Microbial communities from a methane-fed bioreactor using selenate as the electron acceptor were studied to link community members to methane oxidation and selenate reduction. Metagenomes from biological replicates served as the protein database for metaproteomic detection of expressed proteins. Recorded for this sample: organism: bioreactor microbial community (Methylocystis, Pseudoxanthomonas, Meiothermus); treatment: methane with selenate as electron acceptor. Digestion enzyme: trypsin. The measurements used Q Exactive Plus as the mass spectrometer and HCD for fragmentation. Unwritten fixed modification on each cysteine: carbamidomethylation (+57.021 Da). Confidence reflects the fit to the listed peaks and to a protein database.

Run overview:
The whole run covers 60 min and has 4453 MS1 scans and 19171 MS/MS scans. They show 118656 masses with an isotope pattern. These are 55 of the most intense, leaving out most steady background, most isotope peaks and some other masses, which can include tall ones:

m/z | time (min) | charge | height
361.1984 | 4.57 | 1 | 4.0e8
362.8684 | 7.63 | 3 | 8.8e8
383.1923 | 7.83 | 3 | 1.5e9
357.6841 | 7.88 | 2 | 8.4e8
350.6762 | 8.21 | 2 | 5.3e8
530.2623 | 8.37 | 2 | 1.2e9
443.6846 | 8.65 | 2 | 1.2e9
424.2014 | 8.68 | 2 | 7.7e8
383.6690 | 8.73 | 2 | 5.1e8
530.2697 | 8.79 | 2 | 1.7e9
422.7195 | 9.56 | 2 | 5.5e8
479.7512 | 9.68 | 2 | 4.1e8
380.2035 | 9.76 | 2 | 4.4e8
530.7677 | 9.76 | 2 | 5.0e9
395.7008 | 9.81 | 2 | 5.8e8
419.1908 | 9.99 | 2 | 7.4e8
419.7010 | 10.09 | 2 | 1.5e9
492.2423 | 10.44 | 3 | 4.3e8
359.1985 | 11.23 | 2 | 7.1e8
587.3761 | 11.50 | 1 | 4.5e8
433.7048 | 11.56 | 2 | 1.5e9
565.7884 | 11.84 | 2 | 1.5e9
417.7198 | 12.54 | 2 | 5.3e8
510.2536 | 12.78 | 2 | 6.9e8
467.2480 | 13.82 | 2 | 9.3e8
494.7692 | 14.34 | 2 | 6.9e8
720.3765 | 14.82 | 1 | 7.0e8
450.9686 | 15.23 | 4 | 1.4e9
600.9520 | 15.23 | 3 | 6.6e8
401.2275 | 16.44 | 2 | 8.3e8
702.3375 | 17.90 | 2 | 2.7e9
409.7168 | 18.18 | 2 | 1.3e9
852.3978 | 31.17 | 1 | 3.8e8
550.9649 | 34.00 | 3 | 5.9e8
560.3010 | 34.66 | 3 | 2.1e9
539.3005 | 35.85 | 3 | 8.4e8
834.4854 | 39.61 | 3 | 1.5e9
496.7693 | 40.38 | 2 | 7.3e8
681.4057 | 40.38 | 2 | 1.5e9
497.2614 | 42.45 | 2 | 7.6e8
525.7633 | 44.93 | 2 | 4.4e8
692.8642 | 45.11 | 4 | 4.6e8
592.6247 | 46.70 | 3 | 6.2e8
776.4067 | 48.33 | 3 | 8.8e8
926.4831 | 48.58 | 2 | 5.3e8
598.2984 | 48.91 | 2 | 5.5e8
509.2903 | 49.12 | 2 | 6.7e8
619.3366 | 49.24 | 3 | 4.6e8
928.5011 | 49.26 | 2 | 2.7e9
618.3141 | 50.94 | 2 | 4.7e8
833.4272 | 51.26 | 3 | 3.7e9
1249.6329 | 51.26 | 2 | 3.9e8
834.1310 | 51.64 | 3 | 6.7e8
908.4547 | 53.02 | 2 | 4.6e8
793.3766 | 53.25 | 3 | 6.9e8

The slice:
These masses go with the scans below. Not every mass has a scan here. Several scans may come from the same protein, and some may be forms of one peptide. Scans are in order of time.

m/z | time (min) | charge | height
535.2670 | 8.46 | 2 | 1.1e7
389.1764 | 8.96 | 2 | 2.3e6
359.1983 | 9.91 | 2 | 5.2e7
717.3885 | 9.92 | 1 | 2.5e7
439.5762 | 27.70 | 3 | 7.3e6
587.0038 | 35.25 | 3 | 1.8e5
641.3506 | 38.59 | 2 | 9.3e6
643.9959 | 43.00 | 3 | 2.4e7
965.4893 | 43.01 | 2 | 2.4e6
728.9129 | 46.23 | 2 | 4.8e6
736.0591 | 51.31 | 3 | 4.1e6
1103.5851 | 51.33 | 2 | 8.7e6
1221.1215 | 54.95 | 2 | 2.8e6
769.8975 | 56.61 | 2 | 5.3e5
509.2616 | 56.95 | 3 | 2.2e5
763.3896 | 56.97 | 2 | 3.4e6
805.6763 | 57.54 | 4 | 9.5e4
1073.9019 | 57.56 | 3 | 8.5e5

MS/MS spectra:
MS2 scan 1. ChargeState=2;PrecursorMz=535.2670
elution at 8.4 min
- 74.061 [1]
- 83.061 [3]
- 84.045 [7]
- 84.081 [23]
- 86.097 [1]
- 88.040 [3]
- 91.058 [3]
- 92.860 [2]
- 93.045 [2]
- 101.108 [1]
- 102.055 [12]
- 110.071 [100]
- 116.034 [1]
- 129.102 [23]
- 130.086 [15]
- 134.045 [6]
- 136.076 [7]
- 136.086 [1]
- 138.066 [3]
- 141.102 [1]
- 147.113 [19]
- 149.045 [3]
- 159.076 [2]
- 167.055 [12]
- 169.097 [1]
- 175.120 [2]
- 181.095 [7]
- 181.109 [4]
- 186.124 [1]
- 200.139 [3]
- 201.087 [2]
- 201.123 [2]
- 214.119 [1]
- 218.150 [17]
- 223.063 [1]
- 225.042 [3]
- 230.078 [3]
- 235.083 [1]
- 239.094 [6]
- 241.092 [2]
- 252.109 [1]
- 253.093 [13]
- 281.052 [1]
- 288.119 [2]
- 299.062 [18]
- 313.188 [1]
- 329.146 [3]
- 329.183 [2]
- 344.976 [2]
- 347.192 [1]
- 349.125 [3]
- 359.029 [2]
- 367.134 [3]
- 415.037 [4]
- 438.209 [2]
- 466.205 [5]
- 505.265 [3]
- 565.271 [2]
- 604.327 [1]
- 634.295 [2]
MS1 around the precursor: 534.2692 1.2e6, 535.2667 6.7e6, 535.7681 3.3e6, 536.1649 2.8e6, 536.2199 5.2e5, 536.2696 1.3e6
Assignment: no confident match

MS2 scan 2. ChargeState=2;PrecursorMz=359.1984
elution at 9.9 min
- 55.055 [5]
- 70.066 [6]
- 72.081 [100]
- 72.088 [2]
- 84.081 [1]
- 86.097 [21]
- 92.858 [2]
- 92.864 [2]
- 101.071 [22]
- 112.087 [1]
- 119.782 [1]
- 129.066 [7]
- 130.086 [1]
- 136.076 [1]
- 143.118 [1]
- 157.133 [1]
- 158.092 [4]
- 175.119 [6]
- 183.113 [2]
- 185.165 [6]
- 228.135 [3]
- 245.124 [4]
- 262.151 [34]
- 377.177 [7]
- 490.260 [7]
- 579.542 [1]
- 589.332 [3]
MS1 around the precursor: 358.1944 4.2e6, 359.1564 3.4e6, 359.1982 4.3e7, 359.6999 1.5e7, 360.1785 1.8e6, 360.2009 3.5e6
Assignment: GAVLDSR [probable]
Protein: Outer membrane protein assembly factor BamE (F7D13_02755, A0ABX6EF27, Methylocystis rosea)
Fragment ions: immonium V at 72.081 | y2 at 262.151 | a2 at 101.071 | immonium L/I at 86.097 | b2 at 129.066 | y4 at 490.260 | y3 at 377.177 | y1 at 175.119 | y1-NH3 at 158.092 | y2-NH3 at 245.124 | y5 at 589.332 | b3 at 228.135 | immonium R-NH3 at 112.087

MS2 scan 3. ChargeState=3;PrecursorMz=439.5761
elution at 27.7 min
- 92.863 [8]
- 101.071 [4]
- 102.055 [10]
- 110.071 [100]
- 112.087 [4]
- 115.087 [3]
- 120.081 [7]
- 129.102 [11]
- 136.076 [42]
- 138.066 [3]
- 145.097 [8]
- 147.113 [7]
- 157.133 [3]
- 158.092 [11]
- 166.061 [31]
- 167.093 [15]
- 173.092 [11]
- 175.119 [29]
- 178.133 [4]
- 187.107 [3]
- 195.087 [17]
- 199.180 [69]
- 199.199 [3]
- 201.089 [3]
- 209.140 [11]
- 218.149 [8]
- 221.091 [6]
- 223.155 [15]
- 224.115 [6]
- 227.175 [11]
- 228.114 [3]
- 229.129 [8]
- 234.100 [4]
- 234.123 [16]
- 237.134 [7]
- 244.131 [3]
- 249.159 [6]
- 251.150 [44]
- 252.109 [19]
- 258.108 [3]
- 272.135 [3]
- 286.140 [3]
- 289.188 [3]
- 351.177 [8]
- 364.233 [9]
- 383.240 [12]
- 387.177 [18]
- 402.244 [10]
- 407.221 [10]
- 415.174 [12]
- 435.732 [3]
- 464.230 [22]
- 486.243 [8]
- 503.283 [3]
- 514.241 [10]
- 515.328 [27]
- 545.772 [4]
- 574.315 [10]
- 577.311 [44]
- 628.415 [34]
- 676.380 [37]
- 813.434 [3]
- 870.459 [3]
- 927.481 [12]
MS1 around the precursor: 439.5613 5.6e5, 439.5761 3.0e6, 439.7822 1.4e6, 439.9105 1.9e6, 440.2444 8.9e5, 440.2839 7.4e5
Assignment: IIYGGHVISMAR [confident]
Protein: Mesaconyl-CoA hydratase (LMG27198_19960, A0A9W6GU99, Methylocystis echinoides)
Fragment ions: immonium H at 110.071 | a2 at 199.180 | y5 at 577.311 | immonium Y at 136.076 | y6 at 676.380 | y1 at 175.119 | y4 at 464.230 | internal GGH at 252.109 | internal GH at 195.087 | internal GH-CO at 167.093 | internal YGGH at 415.174 | y9 at 927.481 | internal HV-CO at 209.140 | b2 at 227.175 | y1-NH3 at 158.092 | y7++ at 407.221 | y2-NH3 at 229.129 | internal GGHV at 351.177 | internal HV at 237.134 | internal YG at 221.091 | y10++ at 545.772 | immonium R-NH3 at 112.087 | y8++ at 435.732 | y8 at 870.459 | y7 at 813.434

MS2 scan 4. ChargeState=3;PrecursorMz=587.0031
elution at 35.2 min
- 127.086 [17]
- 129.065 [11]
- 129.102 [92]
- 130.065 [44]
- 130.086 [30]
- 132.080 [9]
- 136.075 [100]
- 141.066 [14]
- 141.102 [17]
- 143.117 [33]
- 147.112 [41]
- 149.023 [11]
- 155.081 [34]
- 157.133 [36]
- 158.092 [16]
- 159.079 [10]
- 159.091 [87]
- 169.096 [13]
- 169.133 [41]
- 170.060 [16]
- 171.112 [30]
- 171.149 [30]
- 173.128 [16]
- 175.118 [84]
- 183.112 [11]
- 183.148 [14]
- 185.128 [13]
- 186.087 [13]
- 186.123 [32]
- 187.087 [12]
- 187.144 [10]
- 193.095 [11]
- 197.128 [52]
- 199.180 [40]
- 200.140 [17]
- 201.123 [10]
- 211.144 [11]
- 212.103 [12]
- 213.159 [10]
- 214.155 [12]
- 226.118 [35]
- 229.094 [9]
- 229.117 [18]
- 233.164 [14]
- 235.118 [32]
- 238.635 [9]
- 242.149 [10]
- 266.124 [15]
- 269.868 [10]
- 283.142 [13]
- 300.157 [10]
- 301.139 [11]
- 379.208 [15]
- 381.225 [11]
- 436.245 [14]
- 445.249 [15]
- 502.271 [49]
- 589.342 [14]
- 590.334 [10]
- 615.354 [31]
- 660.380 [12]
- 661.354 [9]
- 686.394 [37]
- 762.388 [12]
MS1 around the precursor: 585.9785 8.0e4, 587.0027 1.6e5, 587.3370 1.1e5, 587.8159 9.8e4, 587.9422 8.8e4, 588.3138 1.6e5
Assignment: no reliable match

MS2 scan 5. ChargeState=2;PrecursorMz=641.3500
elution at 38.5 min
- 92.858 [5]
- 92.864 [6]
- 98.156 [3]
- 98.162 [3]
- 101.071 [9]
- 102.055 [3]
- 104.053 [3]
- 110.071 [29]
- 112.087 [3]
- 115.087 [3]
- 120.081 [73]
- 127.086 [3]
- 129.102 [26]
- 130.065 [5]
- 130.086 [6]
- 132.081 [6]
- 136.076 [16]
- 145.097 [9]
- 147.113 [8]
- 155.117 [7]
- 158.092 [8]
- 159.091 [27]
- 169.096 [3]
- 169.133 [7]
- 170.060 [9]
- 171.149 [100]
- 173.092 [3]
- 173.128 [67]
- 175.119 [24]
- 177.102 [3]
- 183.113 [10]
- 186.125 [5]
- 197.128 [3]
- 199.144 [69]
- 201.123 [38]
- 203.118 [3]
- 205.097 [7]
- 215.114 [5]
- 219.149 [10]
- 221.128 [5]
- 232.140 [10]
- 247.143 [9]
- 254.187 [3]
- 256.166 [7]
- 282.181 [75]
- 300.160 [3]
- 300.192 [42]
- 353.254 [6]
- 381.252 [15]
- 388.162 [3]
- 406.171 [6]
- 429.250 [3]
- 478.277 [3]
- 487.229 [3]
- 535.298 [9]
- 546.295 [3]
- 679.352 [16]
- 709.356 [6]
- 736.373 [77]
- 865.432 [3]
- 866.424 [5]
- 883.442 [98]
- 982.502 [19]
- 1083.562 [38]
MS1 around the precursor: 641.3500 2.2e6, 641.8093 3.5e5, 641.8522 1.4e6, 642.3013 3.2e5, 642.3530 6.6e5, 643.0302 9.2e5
Assignment: VVTVFGGSGFVGR [confident]
Protein: Complex I NDUFA9 subunit family protein (F7D13_10435, A0ABX6EI10, Methylocystis rosea)
Fragment ions: a2 at 171.149 | y9 at 883.442 | y8 at 736.373 | b3-H2O at 282.181 | immonium F at 120.081 | b2 at 199.144 | internal VT-CO at 173.128 | b3 at 300.192 | y11 at 1083.562 | internal VT at 201.123 | y1 at 175.119 | y10 at 982.502 | y7 at 679.352 | b4-H2O at 381.252 | internal VT-H2O at 183.113 | y2 at 232.140 | internal VF-CO at 219.149 | y5 at 535.298 | internal VF at 247.143 | y1-NH3 at 158.092 | internal FG at 205.097 | y2-NH3 at 215.114 | y9-NH3 at 866.424 | immonium R-NH3 at 112.087 | y4 at 478.277 | y9-H2O at 865.432 | internal FG-CO at 177.102

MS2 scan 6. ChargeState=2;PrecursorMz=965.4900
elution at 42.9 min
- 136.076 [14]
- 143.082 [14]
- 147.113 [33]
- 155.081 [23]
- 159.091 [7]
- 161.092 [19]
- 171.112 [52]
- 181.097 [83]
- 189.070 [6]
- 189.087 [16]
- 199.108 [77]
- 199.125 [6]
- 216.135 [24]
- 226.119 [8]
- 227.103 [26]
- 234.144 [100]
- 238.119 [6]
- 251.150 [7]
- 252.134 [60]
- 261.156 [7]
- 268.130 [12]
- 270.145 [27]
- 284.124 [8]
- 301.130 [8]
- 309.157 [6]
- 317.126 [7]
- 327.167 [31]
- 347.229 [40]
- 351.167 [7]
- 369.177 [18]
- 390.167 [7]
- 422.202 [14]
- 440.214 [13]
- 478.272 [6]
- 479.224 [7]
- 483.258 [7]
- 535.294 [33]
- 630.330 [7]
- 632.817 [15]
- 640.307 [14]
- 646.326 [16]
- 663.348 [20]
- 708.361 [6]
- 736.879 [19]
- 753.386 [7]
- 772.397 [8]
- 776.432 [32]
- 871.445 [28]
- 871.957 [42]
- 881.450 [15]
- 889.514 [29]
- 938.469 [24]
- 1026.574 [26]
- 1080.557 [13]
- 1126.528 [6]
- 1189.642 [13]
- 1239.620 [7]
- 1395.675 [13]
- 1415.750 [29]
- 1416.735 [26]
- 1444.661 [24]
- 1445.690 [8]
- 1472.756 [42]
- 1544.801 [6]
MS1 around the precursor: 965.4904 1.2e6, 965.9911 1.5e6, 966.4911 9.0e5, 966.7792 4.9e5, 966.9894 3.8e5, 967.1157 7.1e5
Assignment: TTPSAGPEYHLLQGMLSK [confident]
Protein: Outer membrane protein assembly factor BamE (F7D13_02755, A0ABX6EF27, Methylocystis rosea)
Fragment ions: y2 at 234.144 | y13 at 1472.756 | y3 at 347.229 | y5 at 535.294 | y1 at 147.113 | y7 at 776.432 | y8 at 889.514 | y12 at 1415.750 | y9 at 1026.574 | y2-H2O at 216.135 | y6 at 663.348 | y13++ at 736.879 | b4-H2O at 369.177 | y6-NH3 at 646.326 | internal PEYHL at 640.307 | immonium Y at 136.076 | b13 at 1395.675 | b5-H2O at 440.214 | y10 at 1189.642 | internal AGP at 226.119 | y14++ at 772.397 | internal GPE at 284.124 | internal PEY at 390.167 | internal QGM at 317.126 | y4 at 478.272 | y12++ at 708.361

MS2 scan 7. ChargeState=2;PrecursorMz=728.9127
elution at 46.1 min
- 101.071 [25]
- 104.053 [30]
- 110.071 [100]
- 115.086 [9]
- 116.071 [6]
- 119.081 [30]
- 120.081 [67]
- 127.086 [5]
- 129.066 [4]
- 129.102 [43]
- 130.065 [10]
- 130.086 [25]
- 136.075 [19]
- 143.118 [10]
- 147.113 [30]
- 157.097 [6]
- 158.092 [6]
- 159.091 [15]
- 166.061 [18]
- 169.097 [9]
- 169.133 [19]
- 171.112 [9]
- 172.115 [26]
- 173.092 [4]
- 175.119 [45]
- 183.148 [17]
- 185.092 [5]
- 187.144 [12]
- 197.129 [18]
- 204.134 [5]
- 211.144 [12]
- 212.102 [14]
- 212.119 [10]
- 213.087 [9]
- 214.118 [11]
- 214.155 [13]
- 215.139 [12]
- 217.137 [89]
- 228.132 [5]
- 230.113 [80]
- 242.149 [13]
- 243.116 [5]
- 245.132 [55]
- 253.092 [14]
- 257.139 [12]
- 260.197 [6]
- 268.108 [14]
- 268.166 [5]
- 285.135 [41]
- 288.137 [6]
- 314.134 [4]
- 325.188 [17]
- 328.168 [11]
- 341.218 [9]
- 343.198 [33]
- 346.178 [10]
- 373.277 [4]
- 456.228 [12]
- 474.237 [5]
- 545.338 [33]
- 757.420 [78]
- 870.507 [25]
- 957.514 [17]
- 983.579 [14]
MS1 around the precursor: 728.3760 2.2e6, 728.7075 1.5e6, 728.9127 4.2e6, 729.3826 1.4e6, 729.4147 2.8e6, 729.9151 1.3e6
Assignment: MLTQIIPDTLGVR [confident]
Protein: 4-hydroxy-tetrahydrodipicolinate reductase (dapB, A0ABX6EC83, Methylocystis rosea)
Fragment ions: a2 at 217.137 | y7 at 757.420 | b2 at 245.132 | y1 at 175.119 | internal LTQ at 343.198 | y5 at 545.338 | immonium M at 104.053 | y8 at 870.507 | immonium Q at 101.071 | internal LTQ-H2O at 325.188 | y9 at 983.579 | b4-H2O at 456.228 | b3-H2O at 328.168 | b3 at 346.178 | y1-NH3 at 158.092 | b4 at 474.237 | internal PDT at 314.134

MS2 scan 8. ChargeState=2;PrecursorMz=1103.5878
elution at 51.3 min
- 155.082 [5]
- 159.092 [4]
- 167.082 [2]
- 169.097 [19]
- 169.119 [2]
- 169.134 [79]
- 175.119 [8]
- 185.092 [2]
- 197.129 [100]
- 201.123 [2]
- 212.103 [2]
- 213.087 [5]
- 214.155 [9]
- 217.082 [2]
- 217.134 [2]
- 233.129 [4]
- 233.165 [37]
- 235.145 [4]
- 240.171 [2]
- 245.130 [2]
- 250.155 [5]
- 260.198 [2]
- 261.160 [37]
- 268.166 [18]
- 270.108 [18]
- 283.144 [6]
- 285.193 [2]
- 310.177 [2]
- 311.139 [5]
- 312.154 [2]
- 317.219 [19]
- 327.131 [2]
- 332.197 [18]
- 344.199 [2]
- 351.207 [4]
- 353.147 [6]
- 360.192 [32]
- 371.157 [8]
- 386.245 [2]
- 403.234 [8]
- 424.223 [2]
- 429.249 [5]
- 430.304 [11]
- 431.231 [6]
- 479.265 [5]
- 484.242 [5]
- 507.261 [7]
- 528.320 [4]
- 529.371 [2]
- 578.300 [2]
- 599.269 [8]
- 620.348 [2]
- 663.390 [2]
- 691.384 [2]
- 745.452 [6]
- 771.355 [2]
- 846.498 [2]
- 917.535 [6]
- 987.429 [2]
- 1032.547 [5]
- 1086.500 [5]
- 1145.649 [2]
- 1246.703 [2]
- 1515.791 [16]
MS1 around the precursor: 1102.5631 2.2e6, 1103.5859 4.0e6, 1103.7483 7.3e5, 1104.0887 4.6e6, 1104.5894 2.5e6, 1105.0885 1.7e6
Assignment: FLAPVYPGDTLDAVSEVIGLK via the M+2 peak [probable]
Protein: Mesaconyl-CoA hydratase (LMG27198_19960, A0A9W6GU99, Methylocystis echinoides)
Fragment ions: a2 at 233.165 | b2 at 261.160 | internal PVY at 360.192 | y3 at 317.219 | internal PGD at 270.108 | internal APV at 268.166 | b3 at 332.197 | y4 at 430.304 | internal PGDT at 371.157 | internal PGDTLD at 599.269 | internal APVY at 431.231 | y7 at 745.452 | b4 at 429.249 | internal PGDTL at 484.242 | b5 at 528.320 | y2 at 260.198 | y5 at 529.371 | a6 at 663.390 | b6 at 691.384

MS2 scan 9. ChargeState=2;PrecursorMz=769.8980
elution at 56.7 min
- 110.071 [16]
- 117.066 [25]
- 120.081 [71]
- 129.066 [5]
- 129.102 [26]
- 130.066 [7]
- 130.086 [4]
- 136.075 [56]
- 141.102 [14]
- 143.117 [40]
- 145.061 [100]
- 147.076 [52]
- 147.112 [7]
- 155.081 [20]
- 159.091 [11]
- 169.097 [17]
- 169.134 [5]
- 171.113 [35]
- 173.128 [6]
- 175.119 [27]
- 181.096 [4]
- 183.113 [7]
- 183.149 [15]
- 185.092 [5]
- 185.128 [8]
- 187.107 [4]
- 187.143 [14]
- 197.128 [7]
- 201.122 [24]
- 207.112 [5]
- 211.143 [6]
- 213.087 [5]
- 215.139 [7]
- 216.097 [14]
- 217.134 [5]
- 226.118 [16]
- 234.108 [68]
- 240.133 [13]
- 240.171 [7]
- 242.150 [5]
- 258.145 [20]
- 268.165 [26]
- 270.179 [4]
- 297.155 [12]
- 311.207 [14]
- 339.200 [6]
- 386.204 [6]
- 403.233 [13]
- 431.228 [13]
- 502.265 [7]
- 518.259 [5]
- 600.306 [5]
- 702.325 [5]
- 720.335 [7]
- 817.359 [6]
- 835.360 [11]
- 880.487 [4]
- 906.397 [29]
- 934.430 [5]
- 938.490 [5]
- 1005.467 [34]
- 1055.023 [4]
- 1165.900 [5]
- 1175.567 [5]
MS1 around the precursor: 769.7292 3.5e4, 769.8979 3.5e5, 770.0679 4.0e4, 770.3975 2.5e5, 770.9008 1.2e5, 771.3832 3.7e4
Assignment: APGLYSMADVLGLTGA via the M+3 peak [confident]
Protein: 4-hydroxy-tetrahydrodipicolinate reductase (dapB, A0ABX6EC83, Methylocystis rosea)
Fragment ions: immonium Y at 136.075 | y2 at 147.076 | b10 at 1005.467 | b9 at 906.397 | internal PGL at 268.165 | b2 at 169.097 | b3 at 226.118 | a2 at 141.102 | a4 at 311.207 | internal PGLY at 431.228 | b7 at 720.335 | b5 at 502.265 | b4 at 339.200 | b12 at 1175.567 | internal PGLYS at 518.259 | y2-H2O at 129.066 | b7-H2O at 702.325 | internal VLG at 270.179

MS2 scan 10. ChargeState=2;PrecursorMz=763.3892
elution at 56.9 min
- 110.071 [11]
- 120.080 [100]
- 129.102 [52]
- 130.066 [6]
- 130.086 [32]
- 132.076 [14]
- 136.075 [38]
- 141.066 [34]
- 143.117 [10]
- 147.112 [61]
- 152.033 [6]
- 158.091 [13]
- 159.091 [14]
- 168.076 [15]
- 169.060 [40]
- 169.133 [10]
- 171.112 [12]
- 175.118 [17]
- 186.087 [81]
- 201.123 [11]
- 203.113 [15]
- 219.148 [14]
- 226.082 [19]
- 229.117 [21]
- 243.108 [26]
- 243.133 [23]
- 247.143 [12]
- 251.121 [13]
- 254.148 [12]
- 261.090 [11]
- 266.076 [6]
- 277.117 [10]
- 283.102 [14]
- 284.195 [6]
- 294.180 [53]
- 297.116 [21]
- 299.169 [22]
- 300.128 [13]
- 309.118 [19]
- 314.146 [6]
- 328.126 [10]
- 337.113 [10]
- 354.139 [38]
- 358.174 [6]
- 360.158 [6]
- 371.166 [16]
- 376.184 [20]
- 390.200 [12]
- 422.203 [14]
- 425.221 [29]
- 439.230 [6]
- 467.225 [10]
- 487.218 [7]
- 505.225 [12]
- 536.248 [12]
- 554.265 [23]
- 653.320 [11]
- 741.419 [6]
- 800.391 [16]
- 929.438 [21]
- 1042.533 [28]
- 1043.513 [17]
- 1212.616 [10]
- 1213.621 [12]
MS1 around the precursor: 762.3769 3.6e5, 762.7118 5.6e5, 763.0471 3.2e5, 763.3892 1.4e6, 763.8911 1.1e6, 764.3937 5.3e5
Assignment: ANQGLLEFVEMFK [confident]
Protein: PrkA family serine protein kinase (LMG27198_35150, A0A9W6LTD3, Methylocystis echinoides)
Fragment ions: immonium F at 120.080 | b2 at 186.087 | y1 at 147.112 | y2 at 294.180 | y1-H2O at 129.102 | b2-NH3 at 169.060 | b4-NH3 at 354.139 | y1-NH3 at 130.086 | y3 at 425.221 | y8 at 1042.533 | internal NQ at 243.108 | internal LE at 243.133 | y4 at 554.265 | internal QGL at 299.169 | y7 at 929.438 | b3-NH3 at 297.116 | internal VE at 229.117 | internal EFV at 376.184 | b4 at 371.166 | y6 at 800.391 | b2-H2O at 168.076 | internal FV-CO at 219.148 | internal NQG at 300.128 | a2 at 158.091 | internal GL at 171.112 | y10 isotope at 1213.621 | internal FV at 247.143 | internal EFVE at 505.225 | internal LEF at 390.200 | y4-H2O at 536.248 | internal VE-CO at 201.123 | internal EM at 261.090 | y10 at 1212.616 | internal EF at 277.117 | b5-NH3 at 467.225 | internal GL-CO at 143.117 | internal VEM at 360.158 | internal EFV-H2O at 358.174 | internal GLL at 284.195 | b3 at 314.146

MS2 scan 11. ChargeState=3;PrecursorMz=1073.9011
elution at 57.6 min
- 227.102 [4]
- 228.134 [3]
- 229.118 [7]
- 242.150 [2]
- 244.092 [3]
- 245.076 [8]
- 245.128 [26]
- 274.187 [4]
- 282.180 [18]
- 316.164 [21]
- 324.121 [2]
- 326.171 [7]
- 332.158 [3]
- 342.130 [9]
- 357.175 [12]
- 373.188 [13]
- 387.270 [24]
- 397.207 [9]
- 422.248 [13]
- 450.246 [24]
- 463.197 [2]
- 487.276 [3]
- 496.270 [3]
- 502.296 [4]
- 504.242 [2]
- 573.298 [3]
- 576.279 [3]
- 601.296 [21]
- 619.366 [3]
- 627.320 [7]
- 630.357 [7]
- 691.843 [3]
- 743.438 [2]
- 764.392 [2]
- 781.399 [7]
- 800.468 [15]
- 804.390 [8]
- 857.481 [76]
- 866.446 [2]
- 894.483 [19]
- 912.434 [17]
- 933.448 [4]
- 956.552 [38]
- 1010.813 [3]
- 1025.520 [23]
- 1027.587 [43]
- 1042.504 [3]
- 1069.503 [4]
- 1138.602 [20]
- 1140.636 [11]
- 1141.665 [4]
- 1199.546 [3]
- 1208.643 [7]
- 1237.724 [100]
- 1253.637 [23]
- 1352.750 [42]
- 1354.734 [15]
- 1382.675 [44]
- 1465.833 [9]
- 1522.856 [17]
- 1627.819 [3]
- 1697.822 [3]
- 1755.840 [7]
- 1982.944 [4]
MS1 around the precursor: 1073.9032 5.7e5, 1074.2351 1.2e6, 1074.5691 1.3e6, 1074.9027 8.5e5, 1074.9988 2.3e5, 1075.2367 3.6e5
Assignment: ALAGHPSFMLLDEPFAGIDPIAVGGIQDLVR [confident]
Protein: Lipopolysaccharide export system ATP-binding protein LptB (lptB, A0A3G8M760, Methylocystis rosea)
Fragment ions: y12 at 1237.724 | y8 at 857.481 | b13 at 1382.675 | y10 at 1027.587 | y13 at 1352.750 | y9 at 956.552 | internal PF at 245.128 | y3 at 387.270 | b5 at 450.246 | b10 at 1025.520 | b12 at 1253.637 | internal PFA at 316.164 | internal PFAGID at 601.296 | b11 at 1138.602 | internal PIA at 282.180 | b9 at 912.434 | y15 at 1522.856 | y7 at 800.468 | a5 at 422.248 | internal PFAG at 373.188 | internal IQD at 357.175 | internal DEP at 342.130 | internal DPIA at 397.207 | y14 at 1465.833 | internal DE at 245.076 | y5 at 630.357 | internal IDP at 326.171 | b8 at 781.399 | internal LD at 229.118 | b12++ at 627.320 | internal EP at 227.102 | b19 at 1982.944 | y2 at 274.187 | y4 at 502.296 | b13++ at 691.843 | y12++ at 619.366 | b16 at 1697.822 | internal PSF at 332.158 | internal QD at 244.092 | internal AVG at 228.134 | internal IQ at 242.150 | internal PSFM at 463.197 | y6 at 743.438 | internal DEP-H2O at 324.121

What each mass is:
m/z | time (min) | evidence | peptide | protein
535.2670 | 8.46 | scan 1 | not assigned | -
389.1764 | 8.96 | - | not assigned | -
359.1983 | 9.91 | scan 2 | GAVLDSR | Outer membrane protein assembly factor BamE (A0ABX6EF27)
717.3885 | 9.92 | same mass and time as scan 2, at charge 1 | GAVLDSR | Outer membrane protein assembly factor BamE (A0ABX6EF27)
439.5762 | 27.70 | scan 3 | IIYGGHVISMAR | Mesaconyl-CoA hydratase (A0A9W6GU99)
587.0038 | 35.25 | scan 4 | not assigned | -
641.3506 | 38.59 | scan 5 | VVTVFGGSGFVGR | Complex I NDUFA9 subunit family protein (A0ABX6EI10)
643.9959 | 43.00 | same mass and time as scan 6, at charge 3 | TTPSAGPEYHLLQGMLSK | Outer membrane protein assembly factor BamE (A0ABX6EF27)
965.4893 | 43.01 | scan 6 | TTPSAGPEYHLLQGMLSK | Outer membrane protein assembly factor BamE (A0ABX6EF27)
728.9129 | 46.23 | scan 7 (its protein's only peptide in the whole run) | MLTQIIPDTLGVR | dapB (rests on one peptide)
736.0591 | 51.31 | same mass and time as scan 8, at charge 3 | FLAPVYPGDTLDAVSEVIGLK via the M+2 peak | Mesaconyl-CoA hydratase (A0A9W6GU99)
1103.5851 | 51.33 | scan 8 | FLAPVYPGDTLDAVSEVIGLK via the M+2 peak | Mesaconyl-CoA hydratase (A0A9W6GU99)
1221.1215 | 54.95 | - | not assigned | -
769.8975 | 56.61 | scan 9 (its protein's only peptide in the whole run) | APGLYSMADVLGLTGA via the M+3 peak | dapB (rests on one peptide)
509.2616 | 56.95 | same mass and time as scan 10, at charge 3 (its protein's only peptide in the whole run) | ANQGLLEFVEMFK | PrkA family serine protein kinase (A0A9W6LTD3) (rests on one peptide)
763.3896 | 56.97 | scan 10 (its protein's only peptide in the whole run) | ANQGLLEFVEMFK | PrkA family serine protein kinase (A0A9W6LTD3) (rests on one peptide)
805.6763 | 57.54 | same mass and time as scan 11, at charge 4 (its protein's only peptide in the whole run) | ALAGHPSFMLLDEPFAGIDPIAVGGIQDLVR | lptB (rests on one peptide)
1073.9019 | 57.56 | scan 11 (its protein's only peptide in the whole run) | ALAGHPSFMLLDEPFAGIDPIAVGGIQDLVR | lptB (rests on one peptide)

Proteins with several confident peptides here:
- Scans 2 and 6: 2 peptides of Outer membrane protein assembly factor BamE (F7D13_02755, A0ABX6EF27, Methylocystis rosea). These scans cover residues 34-40 and 126-143 of its 148 residues.
- Scans 3 and 8: 2 peptides of Mesaconyl-CoA hydratase (LMG27198_19960, A0A9W6GU99, Methylocystis echinoides). These scans cover residues 96-116 and 249-260 of its 352 residues.
- Scans 7 and 9: 2 peptides of 4-hydroxy-tetrahydrodipicolinate reductase (dapB, A0ABX6EC83, Methylocystis rosea). These scans cover residues 18-30 and 253-268 of its 268 residues.